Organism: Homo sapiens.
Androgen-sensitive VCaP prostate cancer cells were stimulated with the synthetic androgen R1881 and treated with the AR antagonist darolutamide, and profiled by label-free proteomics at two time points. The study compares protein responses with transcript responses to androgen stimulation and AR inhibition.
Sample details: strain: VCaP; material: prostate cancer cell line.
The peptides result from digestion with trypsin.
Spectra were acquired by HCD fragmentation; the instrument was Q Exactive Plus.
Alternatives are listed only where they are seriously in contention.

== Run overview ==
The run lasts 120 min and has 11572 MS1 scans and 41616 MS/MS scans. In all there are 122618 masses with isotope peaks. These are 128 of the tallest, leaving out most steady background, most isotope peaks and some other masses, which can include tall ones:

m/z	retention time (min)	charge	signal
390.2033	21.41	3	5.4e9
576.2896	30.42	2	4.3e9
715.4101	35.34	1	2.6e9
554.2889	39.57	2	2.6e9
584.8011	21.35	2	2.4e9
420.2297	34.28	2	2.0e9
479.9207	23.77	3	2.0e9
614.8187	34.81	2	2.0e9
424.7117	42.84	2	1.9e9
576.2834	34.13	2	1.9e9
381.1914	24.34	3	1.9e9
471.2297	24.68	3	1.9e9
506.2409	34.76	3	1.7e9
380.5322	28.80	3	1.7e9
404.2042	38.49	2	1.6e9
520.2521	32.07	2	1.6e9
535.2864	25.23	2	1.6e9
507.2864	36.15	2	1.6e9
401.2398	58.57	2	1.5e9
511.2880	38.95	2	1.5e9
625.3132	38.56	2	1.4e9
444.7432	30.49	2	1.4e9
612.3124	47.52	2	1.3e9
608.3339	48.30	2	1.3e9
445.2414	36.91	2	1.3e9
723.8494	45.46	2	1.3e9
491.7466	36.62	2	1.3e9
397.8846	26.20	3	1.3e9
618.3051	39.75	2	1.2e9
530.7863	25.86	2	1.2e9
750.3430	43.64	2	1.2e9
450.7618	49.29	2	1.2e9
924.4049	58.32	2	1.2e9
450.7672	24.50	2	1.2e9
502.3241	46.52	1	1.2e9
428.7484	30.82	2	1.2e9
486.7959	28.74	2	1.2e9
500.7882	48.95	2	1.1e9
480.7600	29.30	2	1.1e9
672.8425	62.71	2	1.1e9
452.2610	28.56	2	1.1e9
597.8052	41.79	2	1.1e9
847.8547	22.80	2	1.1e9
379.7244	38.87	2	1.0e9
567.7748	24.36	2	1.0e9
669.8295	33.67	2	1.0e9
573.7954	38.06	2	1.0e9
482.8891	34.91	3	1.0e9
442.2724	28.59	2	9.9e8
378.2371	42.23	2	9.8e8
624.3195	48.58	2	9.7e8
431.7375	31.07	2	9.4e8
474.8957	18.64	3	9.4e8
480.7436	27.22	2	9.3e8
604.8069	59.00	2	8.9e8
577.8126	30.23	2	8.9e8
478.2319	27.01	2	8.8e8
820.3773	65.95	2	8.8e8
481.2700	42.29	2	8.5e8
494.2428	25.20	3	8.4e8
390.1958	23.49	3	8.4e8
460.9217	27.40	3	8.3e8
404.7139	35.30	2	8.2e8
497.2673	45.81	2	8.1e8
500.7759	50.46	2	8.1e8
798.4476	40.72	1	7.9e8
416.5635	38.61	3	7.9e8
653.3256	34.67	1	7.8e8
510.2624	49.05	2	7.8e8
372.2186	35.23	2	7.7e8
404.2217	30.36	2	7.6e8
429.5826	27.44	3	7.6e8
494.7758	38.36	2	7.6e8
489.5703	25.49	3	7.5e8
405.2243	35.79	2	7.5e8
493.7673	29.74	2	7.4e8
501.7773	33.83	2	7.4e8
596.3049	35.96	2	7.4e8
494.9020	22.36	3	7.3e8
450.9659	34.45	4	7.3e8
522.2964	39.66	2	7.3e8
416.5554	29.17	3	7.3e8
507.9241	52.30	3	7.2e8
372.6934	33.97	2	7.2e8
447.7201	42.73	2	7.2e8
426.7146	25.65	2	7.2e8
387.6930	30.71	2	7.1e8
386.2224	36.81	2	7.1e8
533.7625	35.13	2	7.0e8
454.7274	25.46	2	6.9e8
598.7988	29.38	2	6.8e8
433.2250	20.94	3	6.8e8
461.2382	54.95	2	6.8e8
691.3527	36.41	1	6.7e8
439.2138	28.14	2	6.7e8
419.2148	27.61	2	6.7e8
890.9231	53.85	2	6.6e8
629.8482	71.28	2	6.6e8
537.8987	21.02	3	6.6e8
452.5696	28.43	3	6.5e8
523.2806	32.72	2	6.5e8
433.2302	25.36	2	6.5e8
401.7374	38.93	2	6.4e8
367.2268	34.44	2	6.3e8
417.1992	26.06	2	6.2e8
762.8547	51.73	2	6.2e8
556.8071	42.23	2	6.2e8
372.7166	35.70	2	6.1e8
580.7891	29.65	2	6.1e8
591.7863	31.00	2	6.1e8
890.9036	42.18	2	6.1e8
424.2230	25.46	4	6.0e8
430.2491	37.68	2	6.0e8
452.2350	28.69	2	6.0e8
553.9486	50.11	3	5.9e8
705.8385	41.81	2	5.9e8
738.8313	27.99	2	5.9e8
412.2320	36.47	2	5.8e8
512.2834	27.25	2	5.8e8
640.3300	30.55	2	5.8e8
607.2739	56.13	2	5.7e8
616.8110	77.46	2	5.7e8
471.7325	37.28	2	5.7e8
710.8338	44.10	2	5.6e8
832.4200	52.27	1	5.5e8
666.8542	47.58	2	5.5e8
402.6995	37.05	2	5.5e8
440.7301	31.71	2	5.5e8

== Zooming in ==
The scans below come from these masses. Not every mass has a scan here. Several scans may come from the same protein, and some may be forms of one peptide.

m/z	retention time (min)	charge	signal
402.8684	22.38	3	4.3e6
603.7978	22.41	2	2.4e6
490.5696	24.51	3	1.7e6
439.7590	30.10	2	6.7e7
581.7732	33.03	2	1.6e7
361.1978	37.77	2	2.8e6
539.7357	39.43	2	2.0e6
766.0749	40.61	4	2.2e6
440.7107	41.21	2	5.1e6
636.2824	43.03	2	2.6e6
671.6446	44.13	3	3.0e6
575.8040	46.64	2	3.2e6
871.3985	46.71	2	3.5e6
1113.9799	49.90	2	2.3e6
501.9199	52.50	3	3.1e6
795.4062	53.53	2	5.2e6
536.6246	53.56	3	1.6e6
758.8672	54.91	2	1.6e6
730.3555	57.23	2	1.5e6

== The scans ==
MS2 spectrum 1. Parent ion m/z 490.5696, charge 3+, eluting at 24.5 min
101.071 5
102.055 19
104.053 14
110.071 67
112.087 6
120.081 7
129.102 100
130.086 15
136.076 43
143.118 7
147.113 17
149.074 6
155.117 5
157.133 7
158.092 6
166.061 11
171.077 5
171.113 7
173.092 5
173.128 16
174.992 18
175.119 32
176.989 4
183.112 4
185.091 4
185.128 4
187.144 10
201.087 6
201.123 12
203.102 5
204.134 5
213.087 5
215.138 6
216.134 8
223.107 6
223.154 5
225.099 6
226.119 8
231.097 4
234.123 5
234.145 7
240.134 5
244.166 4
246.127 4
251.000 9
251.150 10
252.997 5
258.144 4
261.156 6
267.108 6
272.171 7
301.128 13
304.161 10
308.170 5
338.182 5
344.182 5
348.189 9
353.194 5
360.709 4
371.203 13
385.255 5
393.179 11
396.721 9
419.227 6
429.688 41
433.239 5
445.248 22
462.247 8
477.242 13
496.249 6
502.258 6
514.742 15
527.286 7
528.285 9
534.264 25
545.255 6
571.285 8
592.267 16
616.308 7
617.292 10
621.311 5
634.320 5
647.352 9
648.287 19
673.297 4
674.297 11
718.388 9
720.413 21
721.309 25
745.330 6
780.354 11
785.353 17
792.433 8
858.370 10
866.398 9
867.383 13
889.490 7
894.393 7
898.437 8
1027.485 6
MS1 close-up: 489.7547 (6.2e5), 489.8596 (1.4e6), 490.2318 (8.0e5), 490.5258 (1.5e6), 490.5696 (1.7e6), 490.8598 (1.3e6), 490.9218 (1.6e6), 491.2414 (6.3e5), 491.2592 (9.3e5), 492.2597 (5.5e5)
Suggested sequence: unidentified

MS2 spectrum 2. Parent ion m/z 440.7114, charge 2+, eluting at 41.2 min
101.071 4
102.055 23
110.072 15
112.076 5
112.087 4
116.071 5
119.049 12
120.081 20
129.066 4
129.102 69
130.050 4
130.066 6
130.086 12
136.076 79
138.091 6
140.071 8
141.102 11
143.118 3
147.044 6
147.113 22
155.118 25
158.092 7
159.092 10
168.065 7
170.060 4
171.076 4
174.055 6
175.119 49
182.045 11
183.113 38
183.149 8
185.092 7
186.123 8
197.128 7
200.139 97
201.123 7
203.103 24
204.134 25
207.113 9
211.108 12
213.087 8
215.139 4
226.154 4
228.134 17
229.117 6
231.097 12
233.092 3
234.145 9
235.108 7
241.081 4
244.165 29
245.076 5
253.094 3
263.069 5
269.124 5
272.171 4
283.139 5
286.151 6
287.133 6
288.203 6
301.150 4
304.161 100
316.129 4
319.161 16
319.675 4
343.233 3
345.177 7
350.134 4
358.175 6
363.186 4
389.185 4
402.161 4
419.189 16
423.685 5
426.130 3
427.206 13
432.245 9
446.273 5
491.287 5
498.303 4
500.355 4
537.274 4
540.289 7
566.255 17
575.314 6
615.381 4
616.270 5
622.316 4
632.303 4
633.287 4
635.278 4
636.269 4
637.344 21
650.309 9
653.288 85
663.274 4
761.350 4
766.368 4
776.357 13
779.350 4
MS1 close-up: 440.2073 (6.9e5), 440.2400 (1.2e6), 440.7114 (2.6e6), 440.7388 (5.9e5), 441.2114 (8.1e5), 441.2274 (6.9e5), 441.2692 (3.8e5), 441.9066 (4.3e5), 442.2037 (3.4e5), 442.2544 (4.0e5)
Suggested sequence: NLSFDER - firm, 99%
Source protein: Ubiquitin carboxyl-terminal hydrolase 25 (USP25, Q9UHP3)
Fragment ions: 102.055 E immonium; 112.087 R-NH3 immonium; 120.081 F immonium; 158.092 y1-NH3; 175.119 y1; 200.139 a2; 211.108 b2-NH3; 228.134 b2; 286.151 y2-H2O; 287.133 y2-NH3; 304.161 y2; 350.134 int SFD; 402.161 y3-NH3; 419.189 y3; 566.255 y4; 635.278 y5-H2O; 636.269 y5-NH3; 653.288 y5; 766.368 y6

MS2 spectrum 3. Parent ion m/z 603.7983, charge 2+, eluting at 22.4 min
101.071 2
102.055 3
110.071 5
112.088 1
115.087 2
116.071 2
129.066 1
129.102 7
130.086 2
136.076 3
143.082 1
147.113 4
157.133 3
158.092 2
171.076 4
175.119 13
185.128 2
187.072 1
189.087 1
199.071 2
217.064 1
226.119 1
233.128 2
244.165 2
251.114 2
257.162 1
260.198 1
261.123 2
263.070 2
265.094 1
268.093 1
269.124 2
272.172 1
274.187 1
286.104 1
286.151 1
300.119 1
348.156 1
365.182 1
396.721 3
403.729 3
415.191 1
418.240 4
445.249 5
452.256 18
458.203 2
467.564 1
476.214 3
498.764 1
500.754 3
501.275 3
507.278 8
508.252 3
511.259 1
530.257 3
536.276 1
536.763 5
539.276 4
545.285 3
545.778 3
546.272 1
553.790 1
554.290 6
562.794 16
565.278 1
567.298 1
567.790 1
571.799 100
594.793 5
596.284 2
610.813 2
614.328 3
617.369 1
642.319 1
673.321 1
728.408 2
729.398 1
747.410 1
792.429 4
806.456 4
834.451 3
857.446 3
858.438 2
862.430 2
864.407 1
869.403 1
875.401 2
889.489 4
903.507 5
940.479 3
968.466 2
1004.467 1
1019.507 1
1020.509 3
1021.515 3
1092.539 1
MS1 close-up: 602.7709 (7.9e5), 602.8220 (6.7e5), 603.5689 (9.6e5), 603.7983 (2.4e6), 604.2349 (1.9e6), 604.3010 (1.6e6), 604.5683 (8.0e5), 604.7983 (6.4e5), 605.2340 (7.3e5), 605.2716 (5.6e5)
Suggested sequence: ERENLM[Oxidation]GSVR - good, 90%
Source protein: Golgi SNAP receptor complex member 1 (GOSR1, O95249)
Fragment ions: 102.055 a1; 112.088 R-NH3 immonium; 158.092 y1-NH3; 175.119 y1; 257.162 y2-NH3; 269.124 b2-NH3; 274.187 y2; 286.151 b2; 415.191 b3; 418.240 y4; 458.203 b8-H2O(2+); 501.275 y5-CH4SO; 507.278 y9-CH4SO(2+); 539.276 y9(2+); 565.278 y5; 571.799 parent-CH4SO(2+); 594.793 parent-H2O(2+); 614.328 a5; 642.319 b5; 728.408 y7-CH4SO; 857.446 y8-CH4SO

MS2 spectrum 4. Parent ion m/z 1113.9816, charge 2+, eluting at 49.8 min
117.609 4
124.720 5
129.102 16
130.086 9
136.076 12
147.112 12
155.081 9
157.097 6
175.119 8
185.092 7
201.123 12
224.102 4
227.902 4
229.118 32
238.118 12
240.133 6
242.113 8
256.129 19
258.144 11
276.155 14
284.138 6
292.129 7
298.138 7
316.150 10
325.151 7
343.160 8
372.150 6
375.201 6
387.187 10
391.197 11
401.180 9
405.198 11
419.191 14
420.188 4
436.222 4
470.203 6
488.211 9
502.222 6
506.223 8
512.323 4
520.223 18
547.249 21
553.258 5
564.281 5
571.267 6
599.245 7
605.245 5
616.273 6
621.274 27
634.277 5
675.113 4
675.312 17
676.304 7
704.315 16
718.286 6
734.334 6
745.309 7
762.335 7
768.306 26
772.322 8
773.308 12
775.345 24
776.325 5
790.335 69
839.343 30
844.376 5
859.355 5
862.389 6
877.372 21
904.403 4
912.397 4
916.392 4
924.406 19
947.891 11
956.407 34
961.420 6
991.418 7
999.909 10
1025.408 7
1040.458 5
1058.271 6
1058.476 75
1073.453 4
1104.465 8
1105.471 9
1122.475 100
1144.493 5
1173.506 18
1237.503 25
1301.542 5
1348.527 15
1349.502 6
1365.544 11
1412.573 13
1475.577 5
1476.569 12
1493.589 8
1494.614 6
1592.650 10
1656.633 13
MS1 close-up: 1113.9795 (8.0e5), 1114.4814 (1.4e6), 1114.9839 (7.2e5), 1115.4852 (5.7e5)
Suggested sequence: VESPGTYQQDPWAM[Oxidation]TDEEK - firm, 99%
Source protein: AH receptor-interacting protein (AIP, O00170)
Fragment ions: 129.102 y1-H2O; 130.086 y1-NH3; 136.076 Y immonium; 147.112 y1; 155.081 int PG; 157.097 int SP-CO; 185.092 int SP; 201.123 a2; 224.102 int SPG-H2O; 229.118 b2; 238.118 int PGT-H2O; 242.113 int SPG; 256.129 int PGT; 258.144 y2-H2O; 276.155 y2; 284.138 int PW; 292.129 int YQ; 298.138 b3-H2O; 316.150 b3; 343.160 int SPGT; 372.150 int QQD; 387.187 y3-H2O; 405.198 y3; 419.191 int PGTY; 420.188 int YQQ; 470.203 int DPWA; 520.223 y4; 547.249 int PGTYQ; 553.258 b6-H2O; 571.267 b6; 621.274 y5; 675.312 int PGTYQQ; 718.286 int PWAM[Oxidation]TD; 734.334 b7; 768.306 y6; 775.345 y7-CH4SO; 839.343 y7; 844.376 b8-H2O; 862.389 b8; 924.406 y16-CH4SO(2+); 947.891 y16-NH3(2+); 956.407 y16(2+); 961.420 y8-CH4SO; 991.418 y17-NH3(2+); 999.909 y17(2+); 1058.476 y9-CH4SO; 1104.465 y9-H2O; 1105.471 b10; 1122.475 y9; 1173.506 y10-CH4SO; 1237.503 y10; 1348.527 y11-NH3; 1365.544 y11

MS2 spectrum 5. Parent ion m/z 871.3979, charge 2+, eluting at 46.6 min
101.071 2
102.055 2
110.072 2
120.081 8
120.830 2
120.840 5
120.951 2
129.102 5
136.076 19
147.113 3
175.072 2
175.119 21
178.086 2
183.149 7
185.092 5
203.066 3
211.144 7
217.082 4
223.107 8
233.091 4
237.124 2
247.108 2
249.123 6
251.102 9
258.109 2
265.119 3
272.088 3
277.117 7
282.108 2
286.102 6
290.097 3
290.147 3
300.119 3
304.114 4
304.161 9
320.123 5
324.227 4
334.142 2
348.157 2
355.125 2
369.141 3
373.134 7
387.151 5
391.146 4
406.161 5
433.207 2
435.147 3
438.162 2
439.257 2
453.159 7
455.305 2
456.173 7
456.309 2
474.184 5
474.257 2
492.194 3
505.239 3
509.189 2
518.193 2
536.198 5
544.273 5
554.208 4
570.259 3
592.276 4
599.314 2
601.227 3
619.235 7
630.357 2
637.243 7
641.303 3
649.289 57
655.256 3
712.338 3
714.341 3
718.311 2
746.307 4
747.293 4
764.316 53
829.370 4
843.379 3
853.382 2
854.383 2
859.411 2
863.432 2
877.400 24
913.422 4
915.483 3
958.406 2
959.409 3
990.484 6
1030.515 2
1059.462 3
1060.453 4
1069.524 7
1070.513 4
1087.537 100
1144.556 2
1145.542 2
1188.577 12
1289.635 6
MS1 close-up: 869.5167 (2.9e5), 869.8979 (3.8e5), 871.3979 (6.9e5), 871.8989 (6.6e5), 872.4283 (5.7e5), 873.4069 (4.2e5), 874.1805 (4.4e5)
Suggested sequence: YSSDTTPLLN[Deamidated]GSSQDR - firm, 99%
Source protein: Golgi SNAP receptor complex member 1 (GOSR1, O95249)
Fragment ions: 101.071 Q immonium; 136.076 Y immonium; 175.072 int SS; 175.119 y1; 183.149 int PL-CO; 203.066 int SD; 211.144 int PL; 217.082 int DT; 223.107 a2; 233.091 b2-H2O; 251.102 b2; 272.088 int SSD-H2O; 286.102 int SDT-H2O; 290.097 int SSD; 290.147 y2; 304.114 int SDT; 320.123 b3-H2O; 324.227 int PLL; 391.146 int SSDT; 435.147 b4-H2O; 439.257 int PLLN[Deamidated]; 453.159 b4; 505.239 y4; 536.198 b5-H2O; 544.273 y10(2+); 554.208 b5; 637.243 b6-H2O; 649.289 y6; 655.256 b6; 746.307 y7-H2O; 747.293 y7-NH3; 764.316 y7; 877.400 y8; 990.484 y9; 1069.524 y10-H2O; 1070.513 y10-NH3; 1087.537 y10; 1188.577 y11; 1289.635 y12

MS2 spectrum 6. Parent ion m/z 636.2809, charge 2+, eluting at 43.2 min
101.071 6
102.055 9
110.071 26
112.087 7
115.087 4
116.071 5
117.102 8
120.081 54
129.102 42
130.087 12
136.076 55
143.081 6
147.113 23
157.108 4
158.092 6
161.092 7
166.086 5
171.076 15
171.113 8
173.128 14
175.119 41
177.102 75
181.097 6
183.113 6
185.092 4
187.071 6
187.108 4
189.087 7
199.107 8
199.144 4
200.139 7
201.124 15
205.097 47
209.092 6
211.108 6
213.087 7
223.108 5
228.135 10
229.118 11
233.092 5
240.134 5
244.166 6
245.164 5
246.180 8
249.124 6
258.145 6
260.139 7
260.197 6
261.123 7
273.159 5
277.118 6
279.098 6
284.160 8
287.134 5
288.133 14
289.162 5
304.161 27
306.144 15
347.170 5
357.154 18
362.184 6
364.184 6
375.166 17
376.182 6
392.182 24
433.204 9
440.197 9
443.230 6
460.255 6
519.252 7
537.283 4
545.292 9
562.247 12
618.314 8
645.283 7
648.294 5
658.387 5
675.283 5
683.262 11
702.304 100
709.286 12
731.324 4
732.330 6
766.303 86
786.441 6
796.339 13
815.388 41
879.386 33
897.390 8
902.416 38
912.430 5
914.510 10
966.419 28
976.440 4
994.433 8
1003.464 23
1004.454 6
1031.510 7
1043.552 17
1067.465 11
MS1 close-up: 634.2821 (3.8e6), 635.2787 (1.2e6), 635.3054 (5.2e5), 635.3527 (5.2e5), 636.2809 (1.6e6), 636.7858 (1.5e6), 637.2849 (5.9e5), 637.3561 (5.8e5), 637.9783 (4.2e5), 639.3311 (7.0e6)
Suggested sequence: GFTSLGM[Oxidation]EEER - firm, 99%
Source protein: Conserved oligomeric Golgi complex subunit 3 (COG3, Q96JB2)
Fragment ions: 102.055 E immonium; 112.087 R-NH3 immonium; 120.081 F immonium; 157.108 y1-H2O; 158.092 y1-NH3; 175.119 y1; 177.102 a2; 205.097 b2; 240.134 int SLG-H2O; 258.145 int SLG; 287.134 y2-NH3; 288.133 b3-H2O; 304.161 y2; 306.144 b3; 375.166 b4-H2O; 433.204 y3; 440.197 y7(2+); 562.247 y4; 645.283 y5-CH4SO; 702.304 y6-CH4SO; 709.286 y5; 766.303 y6; 815.388 y7-CH4SO; 879.386 y7; 902.416 y8-CH4SO; 966.419 y8; 1003.464 y9-CH4SO; 1067.465 y9

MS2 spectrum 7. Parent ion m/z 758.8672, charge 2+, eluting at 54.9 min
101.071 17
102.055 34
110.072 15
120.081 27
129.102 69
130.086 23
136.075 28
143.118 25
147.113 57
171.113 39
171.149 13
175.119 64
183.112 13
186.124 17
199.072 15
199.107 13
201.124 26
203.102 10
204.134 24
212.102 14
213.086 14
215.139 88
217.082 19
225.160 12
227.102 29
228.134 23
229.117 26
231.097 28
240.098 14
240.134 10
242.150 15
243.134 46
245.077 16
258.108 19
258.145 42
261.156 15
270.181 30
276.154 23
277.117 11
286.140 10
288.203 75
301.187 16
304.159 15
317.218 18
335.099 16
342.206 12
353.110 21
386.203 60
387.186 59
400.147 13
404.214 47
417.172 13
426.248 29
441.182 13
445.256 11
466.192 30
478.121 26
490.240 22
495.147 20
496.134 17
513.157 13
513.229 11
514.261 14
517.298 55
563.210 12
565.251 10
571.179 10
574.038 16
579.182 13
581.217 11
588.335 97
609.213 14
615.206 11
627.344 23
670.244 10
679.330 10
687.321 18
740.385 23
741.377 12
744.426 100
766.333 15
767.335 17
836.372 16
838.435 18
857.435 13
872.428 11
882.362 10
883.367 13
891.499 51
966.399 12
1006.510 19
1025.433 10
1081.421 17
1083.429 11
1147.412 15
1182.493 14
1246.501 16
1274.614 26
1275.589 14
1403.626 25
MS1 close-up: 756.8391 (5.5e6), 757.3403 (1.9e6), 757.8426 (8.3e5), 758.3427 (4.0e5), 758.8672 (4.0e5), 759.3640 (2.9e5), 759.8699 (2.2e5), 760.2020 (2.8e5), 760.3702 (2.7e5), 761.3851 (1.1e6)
Suggested sequence: IED[Dehydrated]GNDFGVAIQEK - fair, 75% or IEDGND[Dehydrated]FGVAIQEK - speculative, 10% or other - speculative, 15%
The peaks do not settle the modification site.
Source protein: Proteasome activator complex subunit 2 (PSME2, Q9UL46)
Fragment ions (best match): 101.071 Q immonium; 102.055 E immonium; 120.081 F immonium; 129.102 y1-H2O; 130.086 y1-NH3; 147.113 y1; 215.139 a2; 228.134 int GVA; 243.134 b2; 258.145 y2-H2O; 276.154 y2; 386.203 y3-H2O; 387.186 y3-NH3; 404.214 y3; 517.298 y4; 588.335 y5; 609.213 b6-NH3; 744.426 y7; 891.499 y8

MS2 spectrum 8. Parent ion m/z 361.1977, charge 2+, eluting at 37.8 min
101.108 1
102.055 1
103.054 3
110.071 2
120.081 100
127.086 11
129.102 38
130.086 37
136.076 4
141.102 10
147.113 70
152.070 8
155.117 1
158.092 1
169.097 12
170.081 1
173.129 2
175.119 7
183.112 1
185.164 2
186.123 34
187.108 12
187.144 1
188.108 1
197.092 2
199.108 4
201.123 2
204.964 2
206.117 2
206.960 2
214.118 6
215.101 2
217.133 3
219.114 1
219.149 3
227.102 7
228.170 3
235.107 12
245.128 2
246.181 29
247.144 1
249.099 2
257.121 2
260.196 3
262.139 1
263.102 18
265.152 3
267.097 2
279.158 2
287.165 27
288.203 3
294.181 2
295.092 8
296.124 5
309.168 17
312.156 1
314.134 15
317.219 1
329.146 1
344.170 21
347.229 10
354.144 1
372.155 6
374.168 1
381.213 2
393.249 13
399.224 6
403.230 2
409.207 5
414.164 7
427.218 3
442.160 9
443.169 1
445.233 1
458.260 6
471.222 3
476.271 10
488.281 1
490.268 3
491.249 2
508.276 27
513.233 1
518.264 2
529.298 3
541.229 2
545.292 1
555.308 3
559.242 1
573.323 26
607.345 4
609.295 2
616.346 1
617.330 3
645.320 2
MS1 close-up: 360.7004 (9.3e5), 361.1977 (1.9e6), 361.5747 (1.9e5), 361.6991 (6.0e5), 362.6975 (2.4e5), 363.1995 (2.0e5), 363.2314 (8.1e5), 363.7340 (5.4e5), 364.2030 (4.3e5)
Suggested sequence: not identified

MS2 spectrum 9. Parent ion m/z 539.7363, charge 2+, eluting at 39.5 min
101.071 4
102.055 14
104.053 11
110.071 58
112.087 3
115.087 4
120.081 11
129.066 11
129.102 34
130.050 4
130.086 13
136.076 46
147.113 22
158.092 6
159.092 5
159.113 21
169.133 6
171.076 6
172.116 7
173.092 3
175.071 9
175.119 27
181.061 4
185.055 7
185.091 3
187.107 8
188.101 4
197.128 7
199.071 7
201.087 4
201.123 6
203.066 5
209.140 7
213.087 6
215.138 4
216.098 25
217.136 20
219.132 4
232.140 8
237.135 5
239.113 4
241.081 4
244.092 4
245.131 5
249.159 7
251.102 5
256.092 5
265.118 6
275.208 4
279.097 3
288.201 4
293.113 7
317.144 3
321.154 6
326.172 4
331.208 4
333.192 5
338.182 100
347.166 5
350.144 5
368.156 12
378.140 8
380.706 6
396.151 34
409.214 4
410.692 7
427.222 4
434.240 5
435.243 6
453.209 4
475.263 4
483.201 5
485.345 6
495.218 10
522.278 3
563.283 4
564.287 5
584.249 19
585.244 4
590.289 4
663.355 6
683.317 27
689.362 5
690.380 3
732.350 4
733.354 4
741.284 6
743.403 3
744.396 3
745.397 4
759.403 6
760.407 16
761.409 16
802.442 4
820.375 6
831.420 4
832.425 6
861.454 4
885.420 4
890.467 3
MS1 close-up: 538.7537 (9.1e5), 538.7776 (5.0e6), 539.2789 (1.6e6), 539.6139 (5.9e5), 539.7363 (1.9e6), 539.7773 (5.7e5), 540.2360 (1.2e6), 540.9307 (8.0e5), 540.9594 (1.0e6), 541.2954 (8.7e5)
Suggested sequence: [Formyl]-ETHVMDYR - fair, 70% or ET[Formyl]HVMDYR - speculative, 20%
The peaks do not settle the modification site.
Source protein: Proteasome activator complex subunit 2 (PSME2, Q9UL46)
Fragment ions (best match): 102.055 E immonium; 104.053 M immonium; 110.071 H immonium; 112.087 R-NH3 immonium; 130.050 a1; 136.076 Y immonium; 158.092 y1-NH3; 175.119 y1; 209.140 int HV-CO; 237.135 int HV; 239.113 int TH; 241.081 b2-H2O; 251.102 int DY-CO; 279.097 int DY; 321.154 y2-NH3; 338.182 y2; 368.156 a3; 378.140 b3-H2O; 396.151 b3; 410.692 y6(2+); 453.209 y3; 483.201 int HVMD; 495.218 b4; 584.249 y4; 683.317 y5; 741.284 b6; 820.375 y6

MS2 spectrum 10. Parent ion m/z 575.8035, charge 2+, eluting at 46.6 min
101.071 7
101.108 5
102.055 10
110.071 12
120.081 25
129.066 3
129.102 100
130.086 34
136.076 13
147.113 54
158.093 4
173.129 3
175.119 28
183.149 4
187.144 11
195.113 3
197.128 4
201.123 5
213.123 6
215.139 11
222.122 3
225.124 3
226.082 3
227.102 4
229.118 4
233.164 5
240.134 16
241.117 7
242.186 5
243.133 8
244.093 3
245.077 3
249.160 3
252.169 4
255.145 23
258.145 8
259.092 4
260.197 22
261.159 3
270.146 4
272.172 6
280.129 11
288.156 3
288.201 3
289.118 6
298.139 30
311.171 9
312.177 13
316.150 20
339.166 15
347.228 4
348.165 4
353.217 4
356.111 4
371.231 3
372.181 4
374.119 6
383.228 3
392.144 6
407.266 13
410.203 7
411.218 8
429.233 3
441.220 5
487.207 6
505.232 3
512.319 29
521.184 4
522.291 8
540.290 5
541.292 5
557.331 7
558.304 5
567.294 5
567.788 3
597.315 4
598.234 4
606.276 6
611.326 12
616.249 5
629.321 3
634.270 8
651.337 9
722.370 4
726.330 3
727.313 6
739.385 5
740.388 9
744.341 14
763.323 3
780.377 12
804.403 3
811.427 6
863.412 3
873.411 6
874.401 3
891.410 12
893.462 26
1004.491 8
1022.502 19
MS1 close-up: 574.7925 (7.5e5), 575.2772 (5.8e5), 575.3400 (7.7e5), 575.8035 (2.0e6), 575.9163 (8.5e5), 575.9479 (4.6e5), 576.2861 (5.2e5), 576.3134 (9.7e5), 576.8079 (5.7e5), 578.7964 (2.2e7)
Suggested sequence: KELEEDFIK - firm, 99%
Source protein: Coactosin-like protein (COTL1, Q14019)
Fragment ions: 101.108 a1; 102.055 E immonium; 120.081 F immonium; 129.102 y1-H2O; 130.086 y1-NH3; 147.113 y1; 240.134 b2-H2O; 241.117 b2-NH3; 242.186 y2-H2O; 258.145 b2; 260.197 y2; 353.217 b3-H2O; 356.111 int EED-H2O; 371.231 b3; 374.119 int EED; 392.144 int EDF; 407.266 y3; 487.207 int LEED; 505.232 int EDFI; 521.184 int EEDF; 522.291 y4; 567.294 parent-NH3(2+); 629.321 b5; 651.337 y5; 726.330 b6-H2O; 727.313 b6-NH3; 744.341 b6; 780.377 y6; 863.412 a7; 891.410 b7; 893.462 y7; 1004.491 b8; 1022.502 y8

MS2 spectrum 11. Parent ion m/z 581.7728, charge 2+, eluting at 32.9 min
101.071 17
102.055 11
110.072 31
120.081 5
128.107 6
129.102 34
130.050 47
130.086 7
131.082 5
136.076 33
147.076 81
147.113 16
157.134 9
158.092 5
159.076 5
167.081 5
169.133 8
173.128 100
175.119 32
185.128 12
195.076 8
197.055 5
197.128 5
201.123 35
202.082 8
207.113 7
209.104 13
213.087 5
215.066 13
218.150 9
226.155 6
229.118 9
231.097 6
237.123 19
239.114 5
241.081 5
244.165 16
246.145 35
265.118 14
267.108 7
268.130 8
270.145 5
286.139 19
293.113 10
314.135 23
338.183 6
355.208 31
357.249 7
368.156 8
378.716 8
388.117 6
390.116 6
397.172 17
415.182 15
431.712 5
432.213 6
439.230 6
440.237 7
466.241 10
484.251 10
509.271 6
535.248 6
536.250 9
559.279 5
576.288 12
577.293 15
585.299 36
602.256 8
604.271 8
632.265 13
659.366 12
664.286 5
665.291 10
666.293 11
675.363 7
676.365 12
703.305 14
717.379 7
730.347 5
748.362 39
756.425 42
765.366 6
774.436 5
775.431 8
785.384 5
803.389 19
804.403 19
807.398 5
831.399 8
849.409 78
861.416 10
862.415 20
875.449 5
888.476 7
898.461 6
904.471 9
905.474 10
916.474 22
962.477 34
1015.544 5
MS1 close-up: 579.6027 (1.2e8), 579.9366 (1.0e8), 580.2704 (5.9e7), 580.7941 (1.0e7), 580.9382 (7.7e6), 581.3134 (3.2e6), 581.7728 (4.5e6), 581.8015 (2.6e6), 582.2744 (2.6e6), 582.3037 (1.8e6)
Suggested sequence: [Formyl]-DAVTYTEHAK - good, 85% or other - speculative, 15%
Source protein: Histone H4 (H4C1, P62805)
Fragment ions: 102.055 E immonium; 110.072 H immonium; 129.102 y1-H2O; 130.086 y1-NH3; 136.076 Y immonium; 147.113 y1; 197.055 b2-H2O; 201.123 y2-NH3; 215.066 b2; 218.150 y2; 286.139 a3; 314.135 b3; 338.183 y3-NH3; 355.208 y3; 368.156 int TEH; 397.172 b4-H2O; 415.182 b4; 466.241 y4-H2O; 484.251 y4; 585.299 y5; 730.347 y6-H2O; 748.362 y6; 831.399 y7-H2O; 849.409 y7

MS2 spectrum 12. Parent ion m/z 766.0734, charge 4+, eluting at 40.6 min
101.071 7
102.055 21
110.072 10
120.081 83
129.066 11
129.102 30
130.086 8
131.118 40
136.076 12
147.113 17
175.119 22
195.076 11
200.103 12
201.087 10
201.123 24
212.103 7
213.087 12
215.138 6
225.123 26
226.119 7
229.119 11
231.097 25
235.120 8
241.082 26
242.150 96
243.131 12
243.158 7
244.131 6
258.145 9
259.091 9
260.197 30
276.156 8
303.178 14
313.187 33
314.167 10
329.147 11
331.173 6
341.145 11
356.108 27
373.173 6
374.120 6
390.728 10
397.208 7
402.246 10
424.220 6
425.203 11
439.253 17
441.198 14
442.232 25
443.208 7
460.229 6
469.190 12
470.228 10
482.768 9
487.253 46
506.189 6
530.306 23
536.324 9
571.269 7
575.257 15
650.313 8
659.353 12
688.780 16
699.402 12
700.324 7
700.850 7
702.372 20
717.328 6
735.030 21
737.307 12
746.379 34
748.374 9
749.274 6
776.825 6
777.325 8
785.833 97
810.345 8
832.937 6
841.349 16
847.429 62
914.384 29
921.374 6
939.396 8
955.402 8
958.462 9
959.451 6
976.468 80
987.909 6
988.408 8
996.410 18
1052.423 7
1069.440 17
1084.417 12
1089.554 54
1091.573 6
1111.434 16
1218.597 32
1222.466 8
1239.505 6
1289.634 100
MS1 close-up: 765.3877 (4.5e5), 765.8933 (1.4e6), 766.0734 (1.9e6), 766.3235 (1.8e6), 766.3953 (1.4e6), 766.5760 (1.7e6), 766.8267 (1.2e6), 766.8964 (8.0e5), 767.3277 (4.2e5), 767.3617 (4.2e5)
Suggested sequence: EEDLEDKNNFGAEPPHQN[Deamidated]GEC[Carbamidomethyl]YPNEK - firm, 99%
Source protein: Heat shock protein 105 kDa (HSPH1, Q92598)
Fragment ions: 101.071 Q immonium; 102.055 a1; 110.072 H immonium; 120.081 F immonium; 129.102 y1-H2O; 130.086 y1-NH3; 136.076 Y immonium; 147.113 y1; 231.097 a2; 235.120 y4-H2O(2+); 241.082 b2-H2O; 244.131 y4(2+); 258.145 y2-H2O; 259.091 b2; 276.156 y2; 341.145 int PNE; 356.108 b3-H2O; 373.173 y3-NH3; 374.120 b3; 460.229 int PPHQ; 469.190 b4-H2O; 470.228 y4-NH3; 487.253 y4; 575.257 int PPHQN[Deamidated]; 650.313 y5; 688.780 y11(2+); 737.307 y12(2+); 776.825 y13-H2O(2+); 777.325 y13-NH3(2+); 785.833 y13(2+); 810.345 y6; 841.349 b7-H2O; 914.384 y16(2+); 921.374 y7-H2O; 939.396 y7; 955.402 b8-H2O; 987.909 y17(2+); 988.408 y17(2+) 13C; 996.410 y8; 1069.440 b9-H2O; 1111.434 y9; 1222.466 y10-NH3; 1239.505 y10

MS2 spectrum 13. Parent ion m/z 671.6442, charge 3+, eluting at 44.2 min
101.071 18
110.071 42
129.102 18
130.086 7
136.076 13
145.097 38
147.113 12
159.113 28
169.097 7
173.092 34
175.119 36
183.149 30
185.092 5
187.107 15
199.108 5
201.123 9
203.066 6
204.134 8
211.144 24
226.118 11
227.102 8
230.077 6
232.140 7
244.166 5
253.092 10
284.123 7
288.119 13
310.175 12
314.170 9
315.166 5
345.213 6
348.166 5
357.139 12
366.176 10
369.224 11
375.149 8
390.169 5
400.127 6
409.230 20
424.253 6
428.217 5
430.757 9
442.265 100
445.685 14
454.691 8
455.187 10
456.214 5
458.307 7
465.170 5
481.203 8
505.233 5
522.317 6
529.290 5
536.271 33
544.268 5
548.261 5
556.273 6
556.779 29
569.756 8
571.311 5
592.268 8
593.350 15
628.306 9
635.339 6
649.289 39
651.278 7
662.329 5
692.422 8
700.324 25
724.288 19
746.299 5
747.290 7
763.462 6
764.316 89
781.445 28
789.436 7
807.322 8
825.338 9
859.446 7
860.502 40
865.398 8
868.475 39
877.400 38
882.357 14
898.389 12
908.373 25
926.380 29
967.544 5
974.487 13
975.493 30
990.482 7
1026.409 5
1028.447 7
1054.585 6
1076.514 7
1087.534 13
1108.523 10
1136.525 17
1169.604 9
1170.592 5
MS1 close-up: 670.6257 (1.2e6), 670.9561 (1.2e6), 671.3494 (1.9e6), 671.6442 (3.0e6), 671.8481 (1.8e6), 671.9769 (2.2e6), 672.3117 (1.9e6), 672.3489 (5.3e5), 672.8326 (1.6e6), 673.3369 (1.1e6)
Compared with scan 5, the neutral mass is about 271.13 Da heavier. Shared peaks include scan 5's y1, y4, y6, y7, y8, y9, y10 and y10(2+). Moved by the same mass: that scan's b4 to 724.288 (b6 here), b5 to 825.338 (b7 here), b6 to 926.380 (b8 here).
Suggested sequence: DRYSSDTTPLLN[Deamidated]GSSQDR - firm, 99%
Source protein: Golgi SNAP receptor complex member 1 (GOSR1, O95249)
Fragment ions: 101.071 Q immonium; 136.076 Y immonium; 175.119 y1; 454.691 b8-H2O(2+); 455.187 b8-NH3(2+); 505.233 y4; 544.268 y10(2+); 592.268 y5; 649.289 y6; 724.288 b6; 746.299 y7-H2O; 747.290 y7-NH3; 764.316 y7; 807.322 b7-H2O; 825.338 b7; 877.400 y8; 898.389 a8; 908.373 b8-H2O; 926.380 b8; 990.482 y9; 1087.534 y10; 1108.523 a10; 1136.525 b10

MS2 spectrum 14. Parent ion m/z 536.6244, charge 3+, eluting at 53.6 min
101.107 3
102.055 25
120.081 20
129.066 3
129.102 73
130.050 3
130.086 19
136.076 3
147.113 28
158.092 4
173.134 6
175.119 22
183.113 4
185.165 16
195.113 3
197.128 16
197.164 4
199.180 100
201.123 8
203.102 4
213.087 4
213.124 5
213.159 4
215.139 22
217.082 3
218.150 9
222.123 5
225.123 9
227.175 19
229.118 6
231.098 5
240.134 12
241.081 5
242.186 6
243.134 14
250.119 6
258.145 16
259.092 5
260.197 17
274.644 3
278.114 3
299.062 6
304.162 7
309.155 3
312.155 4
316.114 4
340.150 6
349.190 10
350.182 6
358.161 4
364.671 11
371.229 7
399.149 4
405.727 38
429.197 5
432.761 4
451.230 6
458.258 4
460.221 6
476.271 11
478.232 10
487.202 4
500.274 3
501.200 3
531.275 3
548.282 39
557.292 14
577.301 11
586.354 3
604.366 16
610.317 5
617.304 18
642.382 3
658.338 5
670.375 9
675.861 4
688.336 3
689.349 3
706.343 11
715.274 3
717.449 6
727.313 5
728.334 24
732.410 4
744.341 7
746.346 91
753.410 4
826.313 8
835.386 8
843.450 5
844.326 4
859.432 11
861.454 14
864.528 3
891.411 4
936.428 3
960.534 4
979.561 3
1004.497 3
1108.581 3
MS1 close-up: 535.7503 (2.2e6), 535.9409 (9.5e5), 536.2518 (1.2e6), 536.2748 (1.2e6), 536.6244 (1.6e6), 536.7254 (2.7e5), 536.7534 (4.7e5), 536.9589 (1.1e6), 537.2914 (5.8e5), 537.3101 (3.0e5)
Relative to scan 10, this peptide measures about 457.26 Da heavier. The peaks in common include that scan's b2, b3, b6, b7, b8, y1 and y2. Shifted by that mass: that scan's y3 to 864.528 (y7 here), y5 to 1108.581 (y9 here).
Suggested sequence: KELEEDFIKSELK - firm, 99%
Source protein: Coactosin-like protein (COTL1, Q14019)
Fragment ions: 101.107 a1; 102.055 E immonium; 120.081 F immonium; 129.102 y1-H2O; 130.086 y1-NH3; 147.113 y1; 240.134 b2-H2O; 242.186 y2-H2O; 258.145 b2; 260.197 y2; 371.229 b3; 432.761 y7(2+); 458.258 y4-H2O; 476.271 y4; 500.274 b4; 586.354 y5-H2O; 604.366 y5; 610.317 b10(2+); 675.861 y11(2+); 717.449 y6; 727.313 b6-NH3; 744.341 b6; 864.528 y7; 891.411 b7; 1004.497 b8; 1108.581 y9

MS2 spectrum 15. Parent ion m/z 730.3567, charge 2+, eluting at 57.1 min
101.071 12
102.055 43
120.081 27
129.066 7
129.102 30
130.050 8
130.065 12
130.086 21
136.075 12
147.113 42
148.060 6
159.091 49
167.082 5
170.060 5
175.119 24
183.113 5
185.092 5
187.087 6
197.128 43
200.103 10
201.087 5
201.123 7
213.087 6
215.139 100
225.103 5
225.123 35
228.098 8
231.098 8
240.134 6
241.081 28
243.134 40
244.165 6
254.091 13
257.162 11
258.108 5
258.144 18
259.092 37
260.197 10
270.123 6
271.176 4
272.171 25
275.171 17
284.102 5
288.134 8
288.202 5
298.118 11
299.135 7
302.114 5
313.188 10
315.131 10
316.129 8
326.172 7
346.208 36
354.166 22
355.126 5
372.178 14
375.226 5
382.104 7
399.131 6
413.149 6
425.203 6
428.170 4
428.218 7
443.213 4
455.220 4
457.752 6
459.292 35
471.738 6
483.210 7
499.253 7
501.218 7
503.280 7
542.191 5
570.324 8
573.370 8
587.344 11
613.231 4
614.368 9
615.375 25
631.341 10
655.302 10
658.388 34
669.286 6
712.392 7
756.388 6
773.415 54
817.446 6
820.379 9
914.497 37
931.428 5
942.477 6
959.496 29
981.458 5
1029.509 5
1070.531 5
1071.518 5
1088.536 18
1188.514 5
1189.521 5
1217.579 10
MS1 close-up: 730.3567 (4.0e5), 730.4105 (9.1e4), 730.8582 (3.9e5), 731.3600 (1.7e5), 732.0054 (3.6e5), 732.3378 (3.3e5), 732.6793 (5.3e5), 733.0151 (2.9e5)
Suggested sequence: ELEEWDAQLAQK - firm, 99%
Source protein: Ubiquitin carboxyl-terminal hydrolase 25 (USP25, Q9UHP3)
Fragment ions: 101.071 Q immonium; 102.055 a1; 129.102 y1-H2O; 130.086 y1-NH3; 147.113 y1; 159.091 W immonium; 200.103 int AQ; 215.139 a2; 225.123 b2-H2O; 231.098 int EE-CO; 241.081 int EE-H2O; 243.134 b2; 257.162 y2-H2O; 258.144 y2-NH3; 259.092 int EE; 275.171 y2; 288.134 int EW-CO; 298.118 int EW-H2O; 302.114 int WD; 313.188 int AQL; 315.131 int DAQ; 316.129 int EW; 346.208 y3; 354.166 b3-H2O; 372.178 b3; 459.292 y4; 471.738 y8-NH3(2+); 483.210 b4-H2O; 501.218 b4; 570.324 y5-NH3; 587.344 y5; 658.388 y6; 669.286 b5-H2O; 756.388 y7-NH3; 773.415 y7; 959.496 y8; 1070.531 y9-H2O; 1071.518 y9-NH3; 1088.536 y9; 1217.579 y10

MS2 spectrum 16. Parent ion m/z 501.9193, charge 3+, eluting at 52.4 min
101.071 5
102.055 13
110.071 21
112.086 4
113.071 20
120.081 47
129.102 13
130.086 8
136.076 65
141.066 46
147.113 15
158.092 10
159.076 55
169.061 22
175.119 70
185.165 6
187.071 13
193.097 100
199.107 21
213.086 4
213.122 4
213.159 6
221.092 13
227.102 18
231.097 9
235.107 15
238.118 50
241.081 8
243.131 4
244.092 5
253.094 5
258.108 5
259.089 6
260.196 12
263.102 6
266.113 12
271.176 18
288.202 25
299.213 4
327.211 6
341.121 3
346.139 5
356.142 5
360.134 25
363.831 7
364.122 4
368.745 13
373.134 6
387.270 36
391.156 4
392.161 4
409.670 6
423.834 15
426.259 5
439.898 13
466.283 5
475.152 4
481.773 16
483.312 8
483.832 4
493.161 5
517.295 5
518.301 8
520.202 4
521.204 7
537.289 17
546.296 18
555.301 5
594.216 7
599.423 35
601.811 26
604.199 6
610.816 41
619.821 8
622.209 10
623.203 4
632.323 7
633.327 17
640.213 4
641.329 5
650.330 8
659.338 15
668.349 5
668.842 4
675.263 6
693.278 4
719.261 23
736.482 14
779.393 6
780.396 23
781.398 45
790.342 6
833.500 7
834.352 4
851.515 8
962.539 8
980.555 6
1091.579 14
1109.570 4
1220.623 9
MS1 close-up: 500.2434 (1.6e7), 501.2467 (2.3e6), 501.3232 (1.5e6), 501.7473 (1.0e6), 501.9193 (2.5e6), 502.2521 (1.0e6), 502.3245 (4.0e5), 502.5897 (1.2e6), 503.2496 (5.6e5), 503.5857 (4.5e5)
Suggested sequence: not identified

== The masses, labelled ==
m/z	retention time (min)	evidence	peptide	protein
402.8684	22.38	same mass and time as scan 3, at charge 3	ERENLM[Oxidation]GSVR	GOSR1
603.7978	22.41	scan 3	ERENLM[Oxidation]GSVR	GOSR1
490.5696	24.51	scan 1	not assigned	-
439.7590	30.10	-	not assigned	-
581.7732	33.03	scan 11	[Formyl]-DAVTYTEHAK	H4C1
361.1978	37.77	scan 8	not assigned	-
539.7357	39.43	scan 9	[Formyl]-ETHVMDYR (site uncertain)	PSME2
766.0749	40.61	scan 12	EEDLEDKNNFGAEPPHQN[Deamidated]GEC[Carbamidomethyl]YPNEK	HSPH1
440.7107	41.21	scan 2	NLSFDER	USP25
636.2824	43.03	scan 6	GFTSLGM[Oxidation]EEER	COG3
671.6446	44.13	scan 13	DRYSSDTTPLLN[Deamidated]GSSQDR	GOSR1
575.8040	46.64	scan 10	KELEEDFIK	COTL1
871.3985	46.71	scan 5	YSSDTTPLLN[Deamidated]GSSQDR	GOSR1
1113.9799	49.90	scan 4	VESPGTYQQDPWAM[Oxidation]TDEEK	AIP
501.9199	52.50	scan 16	not assigned	-
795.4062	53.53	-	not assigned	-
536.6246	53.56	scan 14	KELEEDFIKSELK	COTL1
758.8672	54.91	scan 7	IED[Dehydrated]GNDFGVAIQEK (site uncertain)	PSME2
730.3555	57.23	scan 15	ELEEWDAQLAQK	USP25

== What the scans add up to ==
- Scans 2 and 15: 2 peptides of Ubiquitin carboxyl-terminal hydrolase 25 (USP25, Q9UHP3). These scans cover residues 699-710 and 833-839 of its 1055 residues.
- Scans 3, 5 and 13: 3 peptides of Golgi SNAP receptor complex member 1 (GOSR1, O95249). These scans cover residues 48-65 and 134-143 of its 250 residues.
- Scans 7 and 9: 2 peptides of Proteasome activator complex subunit 2 (PSME2, Q9UL46). These scans cover residues 132-145 and 181-188 of its 239 residues.
- Scans 10 and 14: 2 peptides of Coactosin-like protein (COTL1, Q14019). These scans cover residues 118-130 of its 142 residues.